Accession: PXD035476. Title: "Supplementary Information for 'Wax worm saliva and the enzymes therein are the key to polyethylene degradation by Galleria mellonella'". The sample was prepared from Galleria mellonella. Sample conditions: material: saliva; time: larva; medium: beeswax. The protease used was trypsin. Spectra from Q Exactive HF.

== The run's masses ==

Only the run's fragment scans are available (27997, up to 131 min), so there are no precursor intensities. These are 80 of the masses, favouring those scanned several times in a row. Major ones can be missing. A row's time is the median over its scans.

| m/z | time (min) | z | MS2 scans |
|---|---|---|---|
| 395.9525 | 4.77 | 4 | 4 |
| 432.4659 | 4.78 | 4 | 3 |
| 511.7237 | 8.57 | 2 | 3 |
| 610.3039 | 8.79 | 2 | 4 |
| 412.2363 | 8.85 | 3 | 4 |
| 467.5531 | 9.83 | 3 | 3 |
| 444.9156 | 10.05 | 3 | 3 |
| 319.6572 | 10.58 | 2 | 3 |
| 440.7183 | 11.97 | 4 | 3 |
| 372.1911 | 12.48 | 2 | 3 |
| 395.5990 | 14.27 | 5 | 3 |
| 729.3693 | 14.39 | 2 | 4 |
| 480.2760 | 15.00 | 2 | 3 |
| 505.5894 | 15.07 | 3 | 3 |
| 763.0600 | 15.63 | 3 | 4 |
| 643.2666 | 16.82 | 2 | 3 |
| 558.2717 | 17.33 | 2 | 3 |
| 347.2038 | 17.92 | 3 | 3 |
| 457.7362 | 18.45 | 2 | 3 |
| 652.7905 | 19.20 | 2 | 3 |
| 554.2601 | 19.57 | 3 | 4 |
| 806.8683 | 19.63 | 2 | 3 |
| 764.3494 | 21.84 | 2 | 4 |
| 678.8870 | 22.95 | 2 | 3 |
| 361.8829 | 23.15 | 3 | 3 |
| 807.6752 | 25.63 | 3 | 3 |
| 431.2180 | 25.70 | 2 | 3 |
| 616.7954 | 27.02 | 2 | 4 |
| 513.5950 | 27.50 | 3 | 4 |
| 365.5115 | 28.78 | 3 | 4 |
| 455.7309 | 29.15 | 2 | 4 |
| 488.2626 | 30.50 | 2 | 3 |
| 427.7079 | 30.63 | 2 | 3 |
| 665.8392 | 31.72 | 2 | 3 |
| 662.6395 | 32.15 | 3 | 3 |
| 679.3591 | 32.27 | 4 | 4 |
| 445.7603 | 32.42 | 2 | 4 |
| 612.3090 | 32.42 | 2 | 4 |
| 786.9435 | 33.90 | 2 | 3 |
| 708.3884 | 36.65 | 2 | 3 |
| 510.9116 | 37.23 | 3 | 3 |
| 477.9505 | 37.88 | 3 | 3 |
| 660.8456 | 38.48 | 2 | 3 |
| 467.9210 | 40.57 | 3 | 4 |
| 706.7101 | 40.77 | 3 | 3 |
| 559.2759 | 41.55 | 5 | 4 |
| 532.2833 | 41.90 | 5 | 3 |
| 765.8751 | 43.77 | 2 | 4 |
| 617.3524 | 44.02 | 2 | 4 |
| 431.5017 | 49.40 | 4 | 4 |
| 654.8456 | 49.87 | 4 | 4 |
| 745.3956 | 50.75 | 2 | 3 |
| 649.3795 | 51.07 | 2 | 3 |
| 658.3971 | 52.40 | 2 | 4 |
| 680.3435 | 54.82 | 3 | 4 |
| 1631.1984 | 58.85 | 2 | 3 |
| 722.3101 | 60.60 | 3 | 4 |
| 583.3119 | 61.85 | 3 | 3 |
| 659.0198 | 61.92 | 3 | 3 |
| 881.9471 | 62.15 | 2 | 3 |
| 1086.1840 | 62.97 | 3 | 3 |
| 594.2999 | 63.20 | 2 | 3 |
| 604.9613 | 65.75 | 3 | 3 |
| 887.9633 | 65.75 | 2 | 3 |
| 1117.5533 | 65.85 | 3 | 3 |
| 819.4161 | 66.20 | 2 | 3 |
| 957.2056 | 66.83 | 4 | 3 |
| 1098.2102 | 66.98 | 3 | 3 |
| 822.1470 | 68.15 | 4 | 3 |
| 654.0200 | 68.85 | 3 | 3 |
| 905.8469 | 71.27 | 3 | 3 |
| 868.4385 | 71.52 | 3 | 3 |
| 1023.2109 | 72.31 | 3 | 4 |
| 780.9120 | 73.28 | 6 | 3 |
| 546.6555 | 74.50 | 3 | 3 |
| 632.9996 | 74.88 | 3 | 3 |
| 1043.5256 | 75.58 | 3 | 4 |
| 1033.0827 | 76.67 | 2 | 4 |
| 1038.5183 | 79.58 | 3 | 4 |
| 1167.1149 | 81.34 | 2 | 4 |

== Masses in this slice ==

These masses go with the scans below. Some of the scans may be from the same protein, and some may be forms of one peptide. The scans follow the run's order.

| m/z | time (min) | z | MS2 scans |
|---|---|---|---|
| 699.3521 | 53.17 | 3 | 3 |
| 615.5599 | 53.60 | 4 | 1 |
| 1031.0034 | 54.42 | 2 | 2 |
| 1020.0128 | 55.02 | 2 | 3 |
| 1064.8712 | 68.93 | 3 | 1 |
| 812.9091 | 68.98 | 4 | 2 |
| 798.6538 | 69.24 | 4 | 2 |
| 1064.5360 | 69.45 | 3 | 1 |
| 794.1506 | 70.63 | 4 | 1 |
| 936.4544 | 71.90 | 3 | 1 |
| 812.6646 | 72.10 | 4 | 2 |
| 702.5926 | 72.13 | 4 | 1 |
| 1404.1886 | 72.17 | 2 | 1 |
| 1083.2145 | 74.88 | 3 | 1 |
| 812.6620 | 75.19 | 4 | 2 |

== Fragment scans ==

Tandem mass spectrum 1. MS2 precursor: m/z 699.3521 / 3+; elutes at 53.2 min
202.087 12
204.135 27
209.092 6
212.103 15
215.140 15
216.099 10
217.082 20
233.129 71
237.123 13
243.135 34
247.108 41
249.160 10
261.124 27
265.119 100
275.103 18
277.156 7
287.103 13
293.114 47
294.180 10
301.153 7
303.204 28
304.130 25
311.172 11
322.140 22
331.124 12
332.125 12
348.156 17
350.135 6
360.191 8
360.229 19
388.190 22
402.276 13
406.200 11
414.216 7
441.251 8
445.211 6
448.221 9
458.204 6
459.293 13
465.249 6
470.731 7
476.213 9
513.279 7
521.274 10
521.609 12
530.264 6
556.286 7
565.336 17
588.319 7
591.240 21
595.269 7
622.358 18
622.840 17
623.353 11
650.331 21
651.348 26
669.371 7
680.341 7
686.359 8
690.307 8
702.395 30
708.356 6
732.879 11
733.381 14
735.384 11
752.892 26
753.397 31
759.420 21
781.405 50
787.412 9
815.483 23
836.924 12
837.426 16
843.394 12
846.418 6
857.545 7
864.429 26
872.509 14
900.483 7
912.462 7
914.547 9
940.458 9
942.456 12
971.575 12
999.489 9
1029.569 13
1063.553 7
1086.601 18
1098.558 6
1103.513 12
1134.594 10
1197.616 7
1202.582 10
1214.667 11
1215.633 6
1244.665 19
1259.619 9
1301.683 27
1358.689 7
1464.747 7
Marked peaks: no ion series assigned
Best match: no reliable match

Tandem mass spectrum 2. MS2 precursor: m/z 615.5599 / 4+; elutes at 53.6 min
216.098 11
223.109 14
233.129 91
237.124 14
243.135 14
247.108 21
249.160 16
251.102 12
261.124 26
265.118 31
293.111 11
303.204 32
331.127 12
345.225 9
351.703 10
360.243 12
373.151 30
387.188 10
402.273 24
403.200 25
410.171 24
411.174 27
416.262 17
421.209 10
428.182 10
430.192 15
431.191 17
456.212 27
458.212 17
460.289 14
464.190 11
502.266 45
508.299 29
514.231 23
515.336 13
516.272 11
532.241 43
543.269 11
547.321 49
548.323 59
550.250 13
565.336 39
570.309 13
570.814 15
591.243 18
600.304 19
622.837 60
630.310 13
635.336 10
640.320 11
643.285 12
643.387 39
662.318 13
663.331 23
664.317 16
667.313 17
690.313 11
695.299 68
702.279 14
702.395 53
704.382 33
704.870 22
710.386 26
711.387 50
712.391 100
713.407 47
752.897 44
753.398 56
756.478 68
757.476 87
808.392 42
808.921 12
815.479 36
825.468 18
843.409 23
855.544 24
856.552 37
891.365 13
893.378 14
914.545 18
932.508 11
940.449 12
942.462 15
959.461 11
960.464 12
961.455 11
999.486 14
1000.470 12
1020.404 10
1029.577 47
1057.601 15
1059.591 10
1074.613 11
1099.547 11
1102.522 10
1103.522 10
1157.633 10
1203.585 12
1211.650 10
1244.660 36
Marked peaks:
303.204,y3
402.273,y4
565.336,y5
702.395,y6
351.703,y6^2
815.479,y7
914.545,y8
1029.577,y9
1157.633,y10
1244.660,y11
622.837,y11^2
752.897,y13^2
502.266,y13^3
293.111,b2
421.209,b3
550.250,b4
403.200,b3-H2O
532.241,b4-H2O
695.299,b5-H2O
808.392,b6-H2O
643.285,b10-NH3^2
265.118,a2
331.127,internal-SQD
430.192,internal-SQDV
591.243,internal-PYSQD
690.313,internal-PYSQDV
753.398,y13^2 M+1
Best match: EYKEYLEPYSQDVLHYVGVK, very strong, 99%
Source protein: Arylphorin (LOC113516268, Q24995)

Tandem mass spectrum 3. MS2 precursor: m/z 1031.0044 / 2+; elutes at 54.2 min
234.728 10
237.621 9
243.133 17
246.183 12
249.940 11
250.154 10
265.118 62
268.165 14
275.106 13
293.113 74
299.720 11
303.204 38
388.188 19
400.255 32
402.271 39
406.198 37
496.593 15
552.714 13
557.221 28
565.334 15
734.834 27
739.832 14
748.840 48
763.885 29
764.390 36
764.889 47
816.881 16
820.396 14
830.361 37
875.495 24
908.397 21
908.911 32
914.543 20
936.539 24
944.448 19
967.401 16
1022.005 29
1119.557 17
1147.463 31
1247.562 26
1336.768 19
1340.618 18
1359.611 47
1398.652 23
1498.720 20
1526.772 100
Relative to scan 2, this peptide measures about 398.22 Da lighter. Recurring here: that scan's b2, y3, y4, y5 and y8.
Marked peaks:
246.183,y2
303.204,y3
402.271,y4
565.334,y5
914.543,y8
1526.772,y13
763.885,y13^2
293.113,b2
406.198,b3
1147.463,b9
1359.611,b11
748.840,b12^2
830.361,b13^2
275.106,b2-H2O
388.188,b3-H2O
739.832,b12-H2O^2
265.118,a2
1022.005,precursor-H2O^2
243.133,internal-LE
764.390,y13^2 M+1
764.889,y13^2 M+2
Best match: EYLEPYSQDVLHYVGVK with a sodium ion in place of a proton (+21.982 Da) (unlocalised), strong, 90%
Source protein: Arylphorin (LOC113516268, Q24995)

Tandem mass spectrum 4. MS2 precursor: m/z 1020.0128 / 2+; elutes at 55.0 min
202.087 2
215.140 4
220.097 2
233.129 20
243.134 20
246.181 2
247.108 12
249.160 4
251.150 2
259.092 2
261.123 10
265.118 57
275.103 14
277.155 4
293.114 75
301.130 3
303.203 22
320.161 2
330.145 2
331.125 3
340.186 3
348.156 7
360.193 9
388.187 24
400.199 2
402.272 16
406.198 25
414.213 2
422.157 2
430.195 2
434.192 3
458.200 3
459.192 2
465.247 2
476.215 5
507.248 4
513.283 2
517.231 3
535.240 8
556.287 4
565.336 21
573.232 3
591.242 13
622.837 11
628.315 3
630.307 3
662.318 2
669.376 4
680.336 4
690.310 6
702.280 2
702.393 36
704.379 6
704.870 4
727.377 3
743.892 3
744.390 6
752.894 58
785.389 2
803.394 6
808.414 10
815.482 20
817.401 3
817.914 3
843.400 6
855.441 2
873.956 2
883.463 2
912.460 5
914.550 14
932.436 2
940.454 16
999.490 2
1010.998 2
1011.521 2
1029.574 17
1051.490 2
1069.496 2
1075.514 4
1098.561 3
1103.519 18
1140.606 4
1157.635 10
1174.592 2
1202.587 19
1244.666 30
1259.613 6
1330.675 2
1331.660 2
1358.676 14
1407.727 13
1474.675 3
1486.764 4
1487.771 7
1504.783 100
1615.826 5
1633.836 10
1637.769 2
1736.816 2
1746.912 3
Relative to scan 3, the neutral mass is about 21.98 Da lighter. The peaks in common include that scan's b2, b3, y2, y3, y4, y5 and y8. Moved by the same mass, divided by the ion's charge: scan 3's y13 to 1504.783, y13^2 to 752.894.
Marked peaks:
246.181,y2
303.203,y3
402.272,y4
565.336,y5
702.393,y6
815.482,y7
914.550,y8
1029.574,y9
1157.635,y10
1244.666,y11
622.837,y11^2
1407.727,y12
1504.783,y13
752.894,y13^2
1633.836,y14
1746.912,y15
873.956,y15^2
293.114,b2
406.198,b3
535.240,b4
1474.675,b12
1736.816,b14
1140.606,y10-NH3
1486.764,y13-H2O
743.892,y13-H2O^2
1615.826,y14-H2O
808.414,y14-H2O^2
275.103,b2-H2O
388.187,b3-H2O
517.231,b4-H2O
265.118,a2
507.248,a4
1010.998,precursor-H2O^2
215.140,internal-LE-CO
233.129,internal-PY-CO
243.134,internal-LE
249.160,internal-YL-CO
251.150,internal-LH
261.123,internal-PY
277.155,internal-YL
301.130,internal-HY
320.161,internal-YVG
330.145,internal-PYS-H2O
331.125,internal-SQD
340.186,internal-LEP
348.156,internal-PYS
400.199,internal-HYV
414.213,internal-LHY
430.195,internal-SQDV
465.247,internal-DVLH
476.215,internal-PYSQ
513.283,internal-VLHY
591.242,internal-PYSQD
690.310,internal-PYSQDV
744.390,y13-H2O^2 M+1
1487.771,y13-H2O M+1
Best match: EYLEPYSQDVLHYVGVK, very strong, 99%
Source protein: Arylphorin (LOC113516268, Q24995)

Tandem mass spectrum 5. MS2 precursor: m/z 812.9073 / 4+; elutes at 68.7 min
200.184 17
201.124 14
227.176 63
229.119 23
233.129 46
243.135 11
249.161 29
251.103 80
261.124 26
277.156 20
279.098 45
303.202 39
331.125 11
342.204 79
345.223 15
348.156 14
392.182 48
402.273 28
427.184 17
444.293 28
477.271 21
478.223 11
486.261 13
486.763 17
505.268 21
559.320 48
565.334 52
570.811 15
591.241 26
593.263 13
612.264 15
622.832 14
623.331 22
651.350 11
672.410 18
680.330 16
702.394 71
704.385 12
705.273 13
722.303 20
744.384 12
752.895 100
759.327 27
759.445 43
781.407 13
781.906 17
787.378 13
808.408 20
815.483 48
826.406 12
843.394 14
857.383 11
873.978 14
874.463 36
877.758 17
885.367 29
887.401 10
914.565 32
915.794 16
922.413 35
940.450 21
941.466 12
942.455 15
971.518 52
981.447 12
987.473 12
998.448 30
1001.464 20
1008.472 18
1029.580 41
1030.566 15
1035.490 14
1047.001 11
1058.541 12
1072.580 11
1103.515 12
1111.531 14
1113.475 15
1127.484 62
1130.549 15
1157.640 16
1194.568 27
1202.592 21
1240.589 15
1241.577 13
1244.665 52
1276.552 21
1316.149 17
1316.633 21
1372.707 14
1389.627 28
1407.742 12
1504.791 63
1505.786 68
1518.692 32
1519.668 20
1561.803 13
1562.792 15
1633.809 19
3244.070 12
Against scan 2, the neutral mass is about 789.39 Da heavier. Recurring here: that scan's y5, y6, y7, y9, y10, y11, y11^2 and y13^2.
Marked peaks:
303.202,y3
402.273,y4
565.334,y5
702.394,y6
815.483,y7
1029.580,y9
1157.640,y10
1244.665,y11
622.832,y11^2
1407.742,y12
1504.791,y13
752.895,y13^2
1633.809,y14
680.330,y17^3
1194.568,y19^2
1316.149,y21^2
877.758,y21^3
227.176,b2
342.204,b3
505.268,b4
808.408,b12^2
570.811,y10-NH3^2
744.384,y13-NH3^2
477.271,a4
331.125,internal-SQD
348.156,internal-PYS
392.182,internal-LDY
591.241,internal-PYSQD
1505.786,y13 M+1
Best match: ILDYINEYK[Carboxymethyl]EYLEPYSQDVLHYVGVK, moderate, 65%
Source protein: Arylphorin (LOC113516268, Q24995), if the peptide is right

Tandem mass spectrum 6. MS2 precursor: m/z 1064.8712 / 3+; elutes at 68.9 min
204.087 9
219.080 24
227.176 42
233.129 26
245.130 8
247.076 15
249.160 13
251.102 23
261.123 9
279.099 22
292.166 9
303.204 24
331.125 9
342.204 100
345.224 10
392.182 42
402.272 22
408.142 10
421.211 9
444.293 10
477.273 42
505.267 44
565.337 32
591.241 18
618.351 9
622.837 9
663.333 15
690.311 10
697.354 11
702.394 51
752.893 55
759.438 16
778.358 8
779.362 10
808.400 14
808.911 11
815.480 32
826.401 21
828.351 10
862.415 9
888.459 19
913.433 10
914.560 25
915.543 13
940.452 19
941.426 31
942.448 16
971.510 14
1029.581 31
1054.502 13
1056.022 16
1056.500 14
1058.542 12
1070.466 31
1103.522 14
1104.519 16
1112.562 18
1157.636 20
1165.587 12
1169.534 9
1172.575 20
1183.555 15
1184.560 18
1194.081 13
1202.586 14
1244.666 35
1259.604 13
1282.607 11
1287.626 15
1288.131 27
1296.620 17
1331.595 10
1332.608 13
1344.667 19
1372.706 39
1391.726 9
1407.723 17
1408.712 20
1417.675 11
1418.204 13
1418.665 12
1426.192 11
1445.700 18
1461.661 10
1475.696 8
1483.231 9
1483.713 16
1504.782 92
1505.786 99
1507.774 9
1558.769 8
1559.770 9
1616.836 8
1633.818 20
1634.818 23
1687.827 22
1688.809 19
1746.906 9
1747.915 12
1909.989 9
Marked peaks:
303.204,y3
402.272,y4
565.337,y5
702.394,y6
815.480,y7
1029.581,y9
1157.636,y10
1244.666,y11
622.837,y11^2
1407.723,y12
1504.782,y13
752.893,y13^2
1633.818,y14
1746.906,y15
1909.989,y16
1165.587,y19^2
1287.626,y21^2
1483.231,y24^2
227.176,b2
342.204,b3
505.267,b4
618.351,b5
862.415,b7
1282.607,b10
1445.700,b11
1558.769,b12
1687.827,b13
808.911,y14-NH3^2
477.273,a4
1058.542,precursor-H2O^3
233.129,internal-PY-CO
251.102,internal-YS
261.123,internal-PY
279.099,internal-DY
292.166,internal-YK
331.125,internal-SQD
392.182,internal-LDY
408.142,internal-N[Deamidated]EY
421.211,internal-EYK
591.241,internal-PYSQD
690.311,internal-PYSQDV
1288.131,y21^2 M+1
1505.786,y13 M+1
1559.770,b12 M+1
1634.818,y14 M+1
1747.915,y15 M+1
Best match: ILDYIN[Deamidated]EYKEYLEPYSQDVLHYVGVK picked at isotope +1, strong, 90%
Source protein: Arylphorin (LOC113516268, Q24995)

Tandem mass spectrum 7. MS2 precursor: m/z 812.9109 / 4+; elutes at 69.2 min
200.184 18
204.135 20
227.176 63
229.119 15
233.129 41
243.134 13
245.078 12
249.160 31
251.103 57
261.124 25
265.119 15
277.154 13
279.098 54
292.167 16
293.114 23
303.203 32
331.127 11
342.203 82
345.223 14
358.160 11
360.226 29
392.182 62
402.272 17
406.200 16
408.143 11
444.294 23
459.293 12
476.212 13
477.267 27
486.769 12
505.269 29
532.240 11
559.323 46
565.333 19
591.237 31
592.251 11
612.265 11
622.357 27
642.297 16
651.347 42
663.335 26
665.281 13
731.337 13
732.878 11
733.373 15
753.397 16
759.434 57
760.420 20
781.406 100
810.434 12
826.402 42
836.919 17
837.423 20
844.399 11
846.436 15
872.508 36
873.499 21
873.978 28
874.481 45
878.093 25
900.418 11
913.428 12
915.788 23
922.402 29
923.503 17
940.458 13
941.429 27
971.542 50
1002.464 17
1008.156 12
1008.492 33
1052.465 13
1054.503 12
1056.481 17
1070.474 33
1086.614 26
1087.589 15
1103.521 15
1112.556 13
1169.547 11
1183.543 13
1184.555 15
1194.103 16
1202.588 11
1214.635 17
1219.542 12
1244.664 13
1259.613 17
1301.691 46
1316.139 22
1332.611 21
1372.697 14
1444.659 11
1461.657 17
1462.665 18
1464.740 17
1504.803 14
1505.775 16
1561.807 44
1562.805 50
Marked peaks: no ion series assigned
Best match: unassigned

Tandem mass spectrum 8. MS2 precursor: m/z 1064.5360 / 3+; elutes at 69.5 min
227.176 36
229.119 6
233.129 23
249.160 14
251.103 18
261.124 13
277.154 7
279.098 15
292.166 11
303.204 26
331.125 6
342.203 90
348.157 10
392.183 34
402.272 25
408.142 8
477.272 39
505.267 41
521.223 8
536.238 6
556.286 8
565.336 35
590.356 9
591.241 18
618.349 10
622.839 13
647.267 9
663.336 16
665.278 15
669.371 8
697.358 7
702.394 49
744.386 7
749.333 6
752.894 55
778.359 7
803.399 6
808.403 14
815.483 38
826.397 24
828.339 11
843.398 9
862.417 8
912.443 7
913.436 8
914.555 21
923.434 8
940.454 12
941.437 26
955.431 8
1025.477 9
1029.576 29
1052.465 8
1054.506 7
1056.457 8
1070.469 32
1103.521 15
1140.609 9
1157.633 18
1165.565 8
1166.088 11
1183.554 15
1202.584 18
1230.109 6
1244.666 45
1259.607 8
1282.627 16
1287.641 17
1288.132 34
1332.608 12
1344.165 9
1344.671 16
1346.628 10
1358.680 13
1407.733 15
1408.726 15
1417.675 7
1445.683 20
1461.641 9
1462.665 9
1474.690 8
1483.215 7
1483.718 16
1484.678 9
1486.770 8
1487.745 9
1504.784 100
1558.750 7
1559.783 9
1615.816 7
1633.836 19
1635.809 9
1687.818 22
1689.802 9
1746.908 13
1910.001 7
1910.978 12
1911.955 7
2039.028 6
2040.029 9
Against scan 2, the neutral mass is about 732.38 Da heavier. Shared peaks include scan 2's y6, y7, y8, y9, y10, y11, y11^2 and y13^2. Moved by the same mass: scan 2's b2 to 1025.477 (b8 here), b4 to 1282.627 (b10 here).
Marked peaks:
303.204,y3
402.272,y4
565.336,y5
702.394,y6
815.483,y7
914.555,y8
1029.576,y9
1157.633,y10
1244.666,y11
622.839,y11^2
1407.733,y12
1504.784,y13
752.894,y13^2
1633.836,y14
1746.908,y15
2039.028,y17
1230.109,y20^2
1287.641,y21^2
1344.165,y22^2
1483.215,y24^2
227.176,b2
342.203,b3
505.267,b4
618.349,b5
862.417,b7
1025.477,b8
1282.627,b10
1445.683,b11
1687.818,b13
1140.609,y10-NH3
1486.770,y13-H2O
1487.745,y13-NH3
744.386,y13-NH3^2
1615.816,y14-H2O
808.403,y14-H2O^2
1474.690,y24-NH3^2
477.272,a4
590.356,a5
229.119,internal-LD
233.129,internal-PY-CO
249.160,internal-YI-CO
251.103,internal-YS
261.124,internal-PY
277.154,internal-YI
279.098,internal-DY
292.166,internal-YK
331.125,internal-SQD
348.157,internal-PYS
392.183,internal-LDY
408.142,internal-N[Deamidated]EY
521.223,internal-YIN[Deamidated]E
536.238,internal-N[Deamidated]EYK
591.241,internal-PYSQD
1288.132,y21^2 M+1
1344.671,y22^2 M+1
1408.726,y12 M+1
1483.718,y24^2 M+1
2040.029,y17 M+1
Best match: ILDYIN[Deamidated]EYKEYLEPYSQDVLHYVGVK, very strong, 98%
Source protein: Arylphorin (LOC113516268, Q24995)

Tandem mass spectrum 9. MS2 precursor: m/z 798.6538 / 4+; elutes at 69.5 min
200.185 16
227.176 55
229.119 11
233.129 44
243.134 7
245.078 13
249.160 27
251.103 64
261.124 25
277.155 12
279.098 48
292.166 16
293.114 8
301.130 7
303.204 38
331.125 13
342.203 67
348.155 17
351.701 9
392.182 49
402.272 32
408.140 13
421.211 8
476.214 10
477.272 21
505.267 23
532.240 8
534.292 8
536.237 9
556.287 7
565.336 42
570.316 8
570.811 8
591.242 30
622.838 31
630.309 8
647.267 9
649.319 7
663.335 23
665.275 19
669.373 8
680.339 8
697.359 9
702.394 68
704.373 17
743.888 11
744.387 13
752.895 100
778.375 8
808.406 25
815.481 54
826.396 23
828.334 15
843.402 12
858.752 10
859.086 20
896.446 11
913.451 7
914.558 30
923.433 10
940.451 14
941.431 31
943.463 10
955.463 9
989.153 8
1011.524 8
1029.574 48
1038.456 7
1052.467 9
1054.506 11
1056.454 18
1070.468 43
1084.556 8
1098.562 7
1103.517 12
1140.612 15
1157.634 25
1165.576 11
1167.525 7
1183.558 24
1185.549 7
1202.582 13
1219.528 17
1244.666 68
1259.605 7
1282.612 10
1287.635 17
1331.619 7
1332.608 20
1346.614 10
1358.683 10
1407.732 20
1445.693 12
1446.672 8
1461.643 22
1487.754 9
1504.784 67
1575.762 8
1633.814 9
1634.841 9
Same neutral mass as scan 8, in a different charge state and at about the same time. The peaks in common include scan 8's y10, y11, y11^2, y12, y13, y13^2, y14 and y21^2.
Marked peaks:
303.204,y3
402.272,y4
565.336,y5
702.394,y6
351.701,y6^2
815.481,y7
914.558,y8
1029.574,y9
1157.634,y10
1244.666,y11
622.838,y11^2
1407.732,y12
704.373,y12^2
1504.784,y13
752.895,y13^2
1633.814,y14
680.339,y17^3
1287.635,y21^2
858.752,y21^3
896.446,y22^3
989.153,y24^3
227.176,b2
342.203,b3
505.267,b4
1282.612,b10
1445.693,b11
1140.612,y10-NH3
570.316,y10-H2O^2
570.811,y10-NH3^2
1487.754,y13-NH3
743.888,y13-H2O^2
744.387,y13-NH3^2
808.406,y14-H2O^2
477.272,a4
229.119,internal-LD
233.129,internal-PY-CO
243.134,internal-LE
245.078,internal-N[Deamidated]E
249.160,internal-YI-CO
251.103,internal-YS
261.124,internal-PY
277.155,internal-YI
279.098,internal-DY
292.166,internal-YK
293.114,internal-EY
301.130,internal-HY
331.125,internal-SQD
348.155,internal-PYS
392.182,internal-LDY
408.140,internal-N[Deamidated]EY
421.211,internal-EYK
476.214,internal-PYSQ
534.292,internal-KEYL
536.237,internal-N[Deamidated]EYK
591.242,internal-PYSQD
859.086,y21^3 M+1
Best match: ILDYIN[Deamidated]EYKEYLEPYSQDVLHYVGVK, strong, 85%
Source protein: Arylphorin (LOC113516268, Q24995)

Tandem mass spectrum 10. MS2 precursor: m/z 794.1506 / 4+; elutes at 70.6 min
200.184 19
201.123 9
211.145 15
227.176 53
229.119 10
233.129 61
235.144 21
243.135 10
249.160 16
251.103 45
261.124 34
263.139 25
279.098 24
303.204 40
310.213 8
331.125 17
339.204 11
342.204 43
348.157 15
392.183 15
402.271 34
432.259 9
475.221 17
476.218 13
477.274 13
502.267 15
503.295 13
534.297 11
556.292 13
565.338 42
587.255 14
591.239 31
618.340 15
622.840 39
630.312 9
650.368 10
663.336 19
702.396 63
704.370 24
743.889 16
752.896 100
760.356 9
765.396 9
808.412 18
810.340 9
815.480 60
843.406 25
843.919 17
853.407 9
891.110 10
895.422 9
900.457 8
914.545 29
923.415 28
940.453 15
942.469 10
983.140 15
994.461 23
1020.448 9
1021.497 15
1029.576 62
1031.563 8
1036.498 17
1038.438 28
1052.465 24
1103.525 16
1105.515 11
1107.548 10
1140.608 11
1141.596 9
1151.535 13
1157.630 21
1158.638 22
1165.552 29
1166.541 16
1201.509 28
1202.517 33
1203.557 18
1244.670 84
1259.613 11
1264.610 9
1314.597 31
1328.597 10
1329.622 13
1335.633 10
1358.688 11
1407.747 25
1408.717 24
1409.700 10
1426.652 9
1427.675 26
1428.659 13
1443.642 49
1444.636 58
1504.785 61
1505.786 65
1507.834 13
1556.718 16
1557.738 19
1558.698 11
Relative to scan 9, the neutral mass is about 18.01 Da lighter. The peaks in common include that scan's y9, y10, y11, y11^2, y12, y12^2, y13 and y13^2. Shifted by that mass, divided by the ion's charge: that scan's b10 to 1264.610, b11 to 1427.675, y24^3 to 983.140.
Marked peaks:
303.204,y3
402.271,y4
565.338,y5
702.396,y6
815.480,y7
914.545,y8
1029.576,y9
1157.630,y10
1244.670,y11
622.840,y11^2
1407.747,y12
704.370,y12^2
1504.785,y13
752.896,y13^2
502.267,y13^3
983.140,y24^3
227.176,b2
342.204,b3
1264.610,b10
1427.675,b11
1140.608,y10-NH3
743.889,y13-H2O^2
808.412,y14-H2O^2
331.125,internal-SQD
348.157,internal-PYS
392.183,internal-LDY
476.218,internal-PYSQ
534.297,internal-KEYL
591.239,internal-PYSQD
1158.638,y10 M+1
1505.786,y13 M+1
Best match: ILDYIN[Ammonia-loss]EYKEYLEPYSQDVLHYVGVK, moderate, 65%
Source protein: Arylphorin (LOC113516268, Q24995), if the peptide is right

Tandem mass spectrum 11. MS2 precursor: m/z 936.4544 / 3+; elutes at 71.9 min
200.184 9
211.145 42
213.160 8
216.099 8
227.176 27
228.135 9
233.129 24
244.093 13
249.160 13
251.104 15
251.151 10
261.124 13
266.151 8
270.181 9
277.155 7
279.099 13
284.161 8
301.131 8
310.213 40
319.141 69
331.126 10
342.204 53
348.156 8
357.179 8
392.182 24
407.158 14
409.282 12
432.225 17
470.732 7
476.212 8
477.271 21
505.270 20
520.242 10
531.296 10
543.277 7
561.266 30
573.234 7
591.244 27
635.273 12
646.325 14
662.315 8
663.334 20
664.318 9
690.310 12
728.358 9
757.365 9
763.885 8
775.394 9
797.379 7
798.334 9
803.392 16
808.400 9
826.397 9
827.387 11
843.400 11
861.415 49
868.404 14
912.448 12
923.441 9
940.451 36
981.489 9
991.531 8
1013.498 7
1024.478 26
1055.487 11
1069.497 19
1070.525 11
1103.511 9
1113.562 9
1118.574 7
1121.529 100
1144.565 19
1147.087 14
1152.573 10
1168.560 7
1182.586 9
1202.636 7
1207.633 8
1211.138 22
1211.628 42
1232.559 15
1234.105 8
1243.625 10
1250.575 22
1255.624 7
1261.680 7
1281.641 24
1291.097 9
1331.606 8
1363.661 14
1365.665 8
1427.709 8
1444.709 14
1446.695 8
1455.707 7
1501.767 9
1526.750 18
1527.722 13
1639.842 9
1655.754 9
Relative to scan 9, the neutral mass is about 384.24 Da lighter. The peaks in common include that scan's b2, b3 and b4.
Marked peaks:
319.141,y2
432.225,y3
531.296,y4
266.151,y4^2
646.325,y5
861.415,y7
1024.478,y8
1121.529,y9
561.266,y9^2
1250.575,y10
1363.661,y11
1655.754,y13
1291.097,y20^2
227.176,b2
342.204,b3
505.270,b4
1281.641,b10
1444.709,b11
301.131,y2-H2O
757.365,y6-NH3
843.400,y7-H2O
1103.511,y9-H2O
1232.559,y10-H2O
477.271,a4
331.126,internal-SQD
348.156,internal-PYS
357.179,internal-INE
392.182,internal-LDY
407.158,internal-NEY
476.212,internal-PYSQ
520.242,internal-YINE
591.244,internal-PYSQD
690.310,internal-PYSQDV
Best match: ILDYINEYKEYLEPYSQDVLHY, very strong, 99%
Source protein: Arylphorin (LOC113516268, Q24995)

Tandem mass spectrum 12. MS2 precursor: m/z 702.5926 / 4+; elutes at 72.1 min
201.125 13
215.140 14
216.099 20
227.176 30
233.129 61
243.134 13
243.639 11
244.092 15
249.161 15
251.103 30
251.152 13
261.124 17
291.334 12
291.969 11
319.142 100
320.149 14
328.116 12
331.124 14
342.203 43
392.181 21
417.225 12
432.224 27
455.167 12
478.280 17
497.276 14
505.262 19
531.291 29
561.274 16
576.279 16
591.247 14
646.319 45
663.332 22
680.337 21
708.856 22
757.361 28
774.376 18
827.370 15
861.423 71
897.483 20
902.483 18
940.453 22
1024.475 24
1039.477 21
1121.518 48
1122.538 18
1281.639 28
The same neutral mass as scan 11, at another charge and at about the same time. The peaks in common include that scan's b10, y2, y3, y4, y5, y8, y9 and y9^2.
Marked peaks:
319.142,y2
432.224,y3
531.291,y4
646.319,y5
774.376,y6
1024.475,y8
1121.518,y9
561.274,y9^2
227.176,b2
342.203,b3
505.262,b4
861.423,b7
1281.639,b10
757.361,y6-NH3
215.140,internal-LE-CO
216.099,internal-SQ
233.129,internal-PY-CO
243.134,internal-LE
244.092,internal-NE
251.103,internal-YS
251.152,internal-LH
261.124,internal-PY
331.124,internal-SQD
392.181,internal-LDY
Best match: ILDYINEYKEYLEPYSQDVLHY, very strong, 99%
Source protein: Arylphorin (LOC113516268, Q24995)

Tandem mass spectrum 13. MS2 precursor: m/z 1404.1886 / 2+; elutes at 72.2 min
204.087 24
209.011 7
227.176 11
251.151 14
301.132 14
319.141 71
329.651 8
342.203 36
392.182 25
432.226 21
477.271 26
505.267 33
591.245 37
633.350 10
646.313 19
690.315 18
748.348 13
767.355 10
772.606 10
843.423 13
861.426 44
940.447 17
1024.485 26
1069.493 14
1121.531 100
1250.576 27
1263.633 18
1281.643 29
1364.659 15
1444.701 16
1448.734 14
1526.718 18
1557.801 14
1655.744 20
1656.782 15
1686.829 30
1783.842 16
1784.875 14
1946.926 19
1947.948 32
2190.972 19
Same neutral mass as scan 11, at another charge and at about the same time. The peaks in common include that scan's b10, b11, y2, y3, y5, y9, y10 and y13.
Marked peaks:
319.141,y2
432.226,y3
646.313,y5
1121.531,y9
1250.576,y10
1526.718,y12
1655.744,y13
1783.842,y14
227.176,b2
342.203,b3
505.267,b4
861.426,b7
1024.485,b8
1281.643,b10
1444.701,b11
1557.801,b12
1686.829,b13
1946.926,b15
301.132,y2-H2O
843.423,b7-H2O
1263.633,b10-H2O
477.271,a4
251.151,internal-LH
392.182,internal-LDY
591.245,internal-PYSQD
690.315,internal-PYSQDV
Best match: ILDYINEYKEYLEPYSQDVLHY, very strong, 99%
Source protein: Arylphorin (LOC113516268, Q24995)

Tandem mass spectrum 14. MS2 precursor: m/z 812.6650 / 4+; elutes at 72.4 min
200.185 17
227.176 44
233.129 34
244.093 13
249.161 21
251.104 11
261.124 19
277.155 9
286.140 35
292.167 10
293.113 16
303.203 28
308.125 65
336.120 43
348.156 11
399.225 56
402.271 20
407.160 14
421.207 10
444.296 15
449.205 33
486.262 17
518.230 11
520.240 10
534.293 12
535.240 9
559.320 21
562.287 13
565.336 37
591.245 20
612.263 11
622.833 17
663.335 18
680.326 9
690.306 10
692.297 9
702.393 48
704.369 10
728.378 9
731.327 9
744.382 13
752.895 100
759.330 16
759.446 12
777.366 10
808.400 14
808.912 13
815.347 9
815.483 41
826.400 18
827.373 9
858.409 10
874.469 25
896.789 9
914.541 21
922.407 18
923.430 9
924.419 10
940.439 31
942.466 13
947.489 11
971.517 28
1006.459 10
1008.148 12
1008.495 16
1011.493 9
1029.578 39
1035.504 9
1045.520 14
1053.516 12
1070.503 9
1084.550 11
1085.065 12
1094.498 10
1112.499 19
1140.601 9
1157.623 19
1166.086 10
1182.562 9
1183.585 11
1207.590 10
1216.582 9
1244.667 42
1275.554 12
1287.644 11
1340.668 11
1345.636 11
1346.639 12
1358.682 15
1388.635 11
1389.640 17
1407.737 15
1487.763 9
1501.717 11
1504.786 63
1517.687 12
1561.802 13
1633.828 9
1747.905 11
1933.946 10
Compared with scan 8, this peptide measures about 56.04 Da heavier. Shared peaks include that scan's y9, y10, y11, y11^2, y12, y13, y13^2 and y14. Moved by the same mass: scan 8's b11 to 1501.717.
Marked peaks:
303.203,y3
402.271,y4
565.336,y5
702.393,y6
815.483,y7
914.541,y8
1029.578,y9
1157.623,y10
1244.667,y11
622.833,y11^2
1407.737,y12
704.369,y12^2
1504.786,y13
752.895,y13^2
1633.828,y14
1045.520,y25^3
227.176,b2
399.225,b3
562.287,b4
1501.717,b11
1140.601,y10-NH3
1487.763,y13-NH3
744.382,y13-NH3^2
808.912,y14-NH3^2
1011.493,y17-NH3^2
534.293,a4
808.400,precursor-NH3^4
348.156,internal-PYS
407.160,internal-NEY
421.207,internal-EYK
449.205,internal-LD[Carbamidomethyl]Y
520.240,internal-YINE
535.240,internal-EYLE
591.245,internal-PYSQD
690.306,internal-PYSQDV
Best match: ILD[Carbamidomethyl]YINEYKEYLEPYSQDVLHYVGVK, moderate, 80% / [Carbamidomethyl]-ILDYINEYKEYLEPYSQDVLHYVGVK, very weak, 10%
Positional isomers that this scan does not fully resolve.
Source protein: Arylphorin (LOC113516268, Q24995)

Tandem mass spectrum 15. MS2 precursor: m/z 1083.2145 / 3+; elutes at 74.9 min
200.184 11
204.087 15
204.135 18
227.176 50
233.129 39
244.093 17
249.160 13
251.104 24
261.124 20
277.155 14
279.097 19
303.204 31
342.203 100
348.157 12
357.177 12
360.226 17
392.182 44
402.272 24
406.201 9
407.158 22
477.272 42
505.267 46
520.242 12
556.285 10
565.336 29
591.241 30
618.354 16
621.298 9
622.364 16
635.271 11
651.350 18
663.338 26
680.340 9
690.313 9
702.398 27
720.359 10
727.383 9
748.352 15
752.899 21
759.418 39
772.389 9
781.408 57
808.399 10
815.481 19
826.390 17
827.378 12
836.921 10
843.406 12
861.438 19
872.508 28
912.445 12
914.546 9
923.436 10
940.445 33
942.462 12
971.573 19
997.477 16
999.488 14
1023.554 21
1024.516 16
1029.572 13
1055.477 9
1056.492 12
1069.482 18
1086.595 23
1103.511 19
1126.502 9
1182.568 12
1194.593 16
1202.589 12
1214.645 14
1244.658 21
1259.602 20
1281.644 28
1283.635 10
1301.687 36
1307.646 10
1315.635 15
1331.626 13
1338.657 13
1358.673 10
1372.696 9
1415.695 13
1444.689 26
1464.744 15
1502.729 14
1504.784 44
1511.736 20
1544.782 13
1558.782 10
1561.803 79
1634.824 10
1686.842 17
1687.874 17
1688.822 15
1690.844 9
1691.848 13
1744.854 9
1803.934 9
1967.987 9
Marked peaks:
303.204,y3
402.272,y4
565.336,y5
759.418,y6
872.508,y7
971.573,y8
1086.595,y9
1214.645,y10
1301.687,y11
651.350,y11^2
1464.744,y12
1561.803,y13
781.408,y13^2
1690.844,y14
1803.934,y15
1315.635,y21^2
227.176,b2
342.203,b3
505.267,b4
618.354,b5
861.438,b7
1024.516,b8
1281.644,b10
1444.689,b11
1686.842,b13
1544.782,y13-NH3
772.389,y13-H2O^2
836.921,y14-H2O^2
1502.729,y24-NH3^2
1558.782,y25-H2O^2
477.272,a4
233.129,internal-PY-CO
244.093,internal-NE
249.160,internal-YI-CO
251.104,internal-YS
261.124,internal-PY
277.155,internal-YI
279.097,internal-DY
348.157,internal-PYS
357.177,internal-INE
392.182,internal-LDY
406.201,internal-EYL
407.158,internal-NEY
520.242,internal-YINE
591.241,internal-PYSQD
690.313,internal-PYSQDV
1691.848,y14 M+1
Best match: ILDYINEYKEYLEPYSQDVLH[Carbamidomethyl]YVGVK, weak, 40% / ILDYINEYKEYLEPYSQD[Carbamidomethyl]VLHYVGVK, very weak, 20% / ILDYINEYKEYLEPYSQDVLHYVGVK[Carbamidomethyl], very weak, 10%
Positional isomers that this scan does not fully resolve.
Source protein: Arylphorin (LOC113516268, Q24995), if the peptide is right

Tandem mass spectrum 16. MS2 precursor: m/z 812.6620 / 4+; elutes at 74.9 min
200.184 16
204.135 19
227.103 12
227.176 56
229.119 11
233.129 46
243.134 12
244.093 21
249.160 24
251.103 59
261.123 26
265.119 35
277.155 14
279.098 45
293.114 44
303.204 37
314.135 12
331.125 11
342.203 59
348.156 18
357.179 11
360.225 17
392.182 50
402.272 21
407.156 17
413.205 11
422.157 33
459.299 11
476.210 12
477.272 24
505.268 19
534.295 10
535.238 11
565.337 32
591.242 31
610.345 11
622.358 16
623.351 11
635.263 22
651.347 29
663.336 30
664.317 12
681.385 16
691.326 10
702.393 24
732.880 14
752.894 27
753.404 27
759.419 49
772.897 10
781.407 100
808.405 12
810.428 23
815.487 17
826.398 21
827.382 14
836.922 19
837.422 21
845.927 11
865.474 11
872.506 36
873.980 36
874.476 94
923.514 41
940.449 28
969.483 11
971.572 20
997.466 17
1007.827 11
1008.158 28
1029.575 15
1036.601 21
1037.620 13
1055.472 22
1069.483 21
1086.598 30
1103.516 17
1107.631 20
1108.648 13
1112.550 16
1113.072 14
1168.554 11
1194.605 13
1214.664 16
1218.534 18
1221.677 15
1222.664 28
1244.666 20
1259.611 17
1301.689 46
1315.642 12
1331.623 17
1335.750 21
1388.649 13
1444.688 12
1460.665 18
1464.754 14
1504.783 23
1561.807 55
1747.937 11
Marked peaks: no ion series assigned
Best match: no reliable match

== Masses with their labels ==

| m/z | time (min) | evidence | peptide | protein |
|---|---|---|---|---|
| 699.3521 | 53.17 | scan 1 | unassigned | - |
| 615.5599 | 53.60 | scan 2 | EYKEYLEPYSQDVLHYVGVK | LOC113516268 |
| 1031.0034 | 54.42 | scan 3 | EYLEPYSQDVLHYVGVK with a sodium ion in place of a proton (+21.982 Da) (unlocalised) | LOC113516268 |
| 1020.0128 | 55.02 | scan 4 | EYLEPYSQDVLHYVGVK | LOC113516268 |
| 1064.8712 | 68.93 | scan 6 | ILDYIN[Deamidated]EYKEYLEPYSQDVLHYVGVK picked at isotope +1 | LOC113516268 |
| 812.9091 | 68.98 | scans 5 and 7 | ILDYINEYK[Carboxymethyl]EYLEPYSQDVLHYVGVK (uncertain) | LOC113516268, if the peptide is right |
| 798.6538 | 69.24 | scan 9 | ILDYIN[Deamidated]EYKEYLEPYSQDVLHYVGVK | LOC113516268 |
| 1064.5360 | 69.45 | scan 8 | ILDYIN[Deamidated]EYKEYLEPYSQDVLHYVGVK | LOC113516268 |
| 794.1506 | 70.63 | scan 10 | ILDYIN[Ammonia-loss]EYKEYLEPYSQDVLHYVGVK (uncertain) | LOC113516268, if the peptide is right |
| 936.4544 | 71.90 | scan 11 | ILDYINEYKEYLEPYSQDVLHY | LOC113516268 |
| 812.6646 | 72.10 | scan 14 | ILD[Carbamidomethyl]YINEYKEYLEPYSQDVLHYVGVK (site uncertain) | LOC113516268 |
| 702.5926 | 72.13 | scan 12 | ILDYINEYKEYLEPYSQDVLHY | LOC113516268 |
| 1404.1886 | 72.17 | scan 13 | ILDYINEYKEYLEPYSQDVLHY | LOC113516268 |
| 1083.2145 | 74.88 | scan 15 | ILDYINEYKEYLEPYSQDVLH[Carbamidomethyl]YVGVK (only a guess) | LOC113516268, if the peptide is right |
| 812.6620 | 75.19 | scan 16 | unassigned | - |

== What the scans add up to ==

- Scans 2, 3, 4, 6, 8, 9, 11, 12, 13 and 14: 4 peptides of Arylphorin (LOC113516268, Q24995). These scans cover residues 437-462 of its 702 residues. Scans 5, 10 and 15 may belong here too.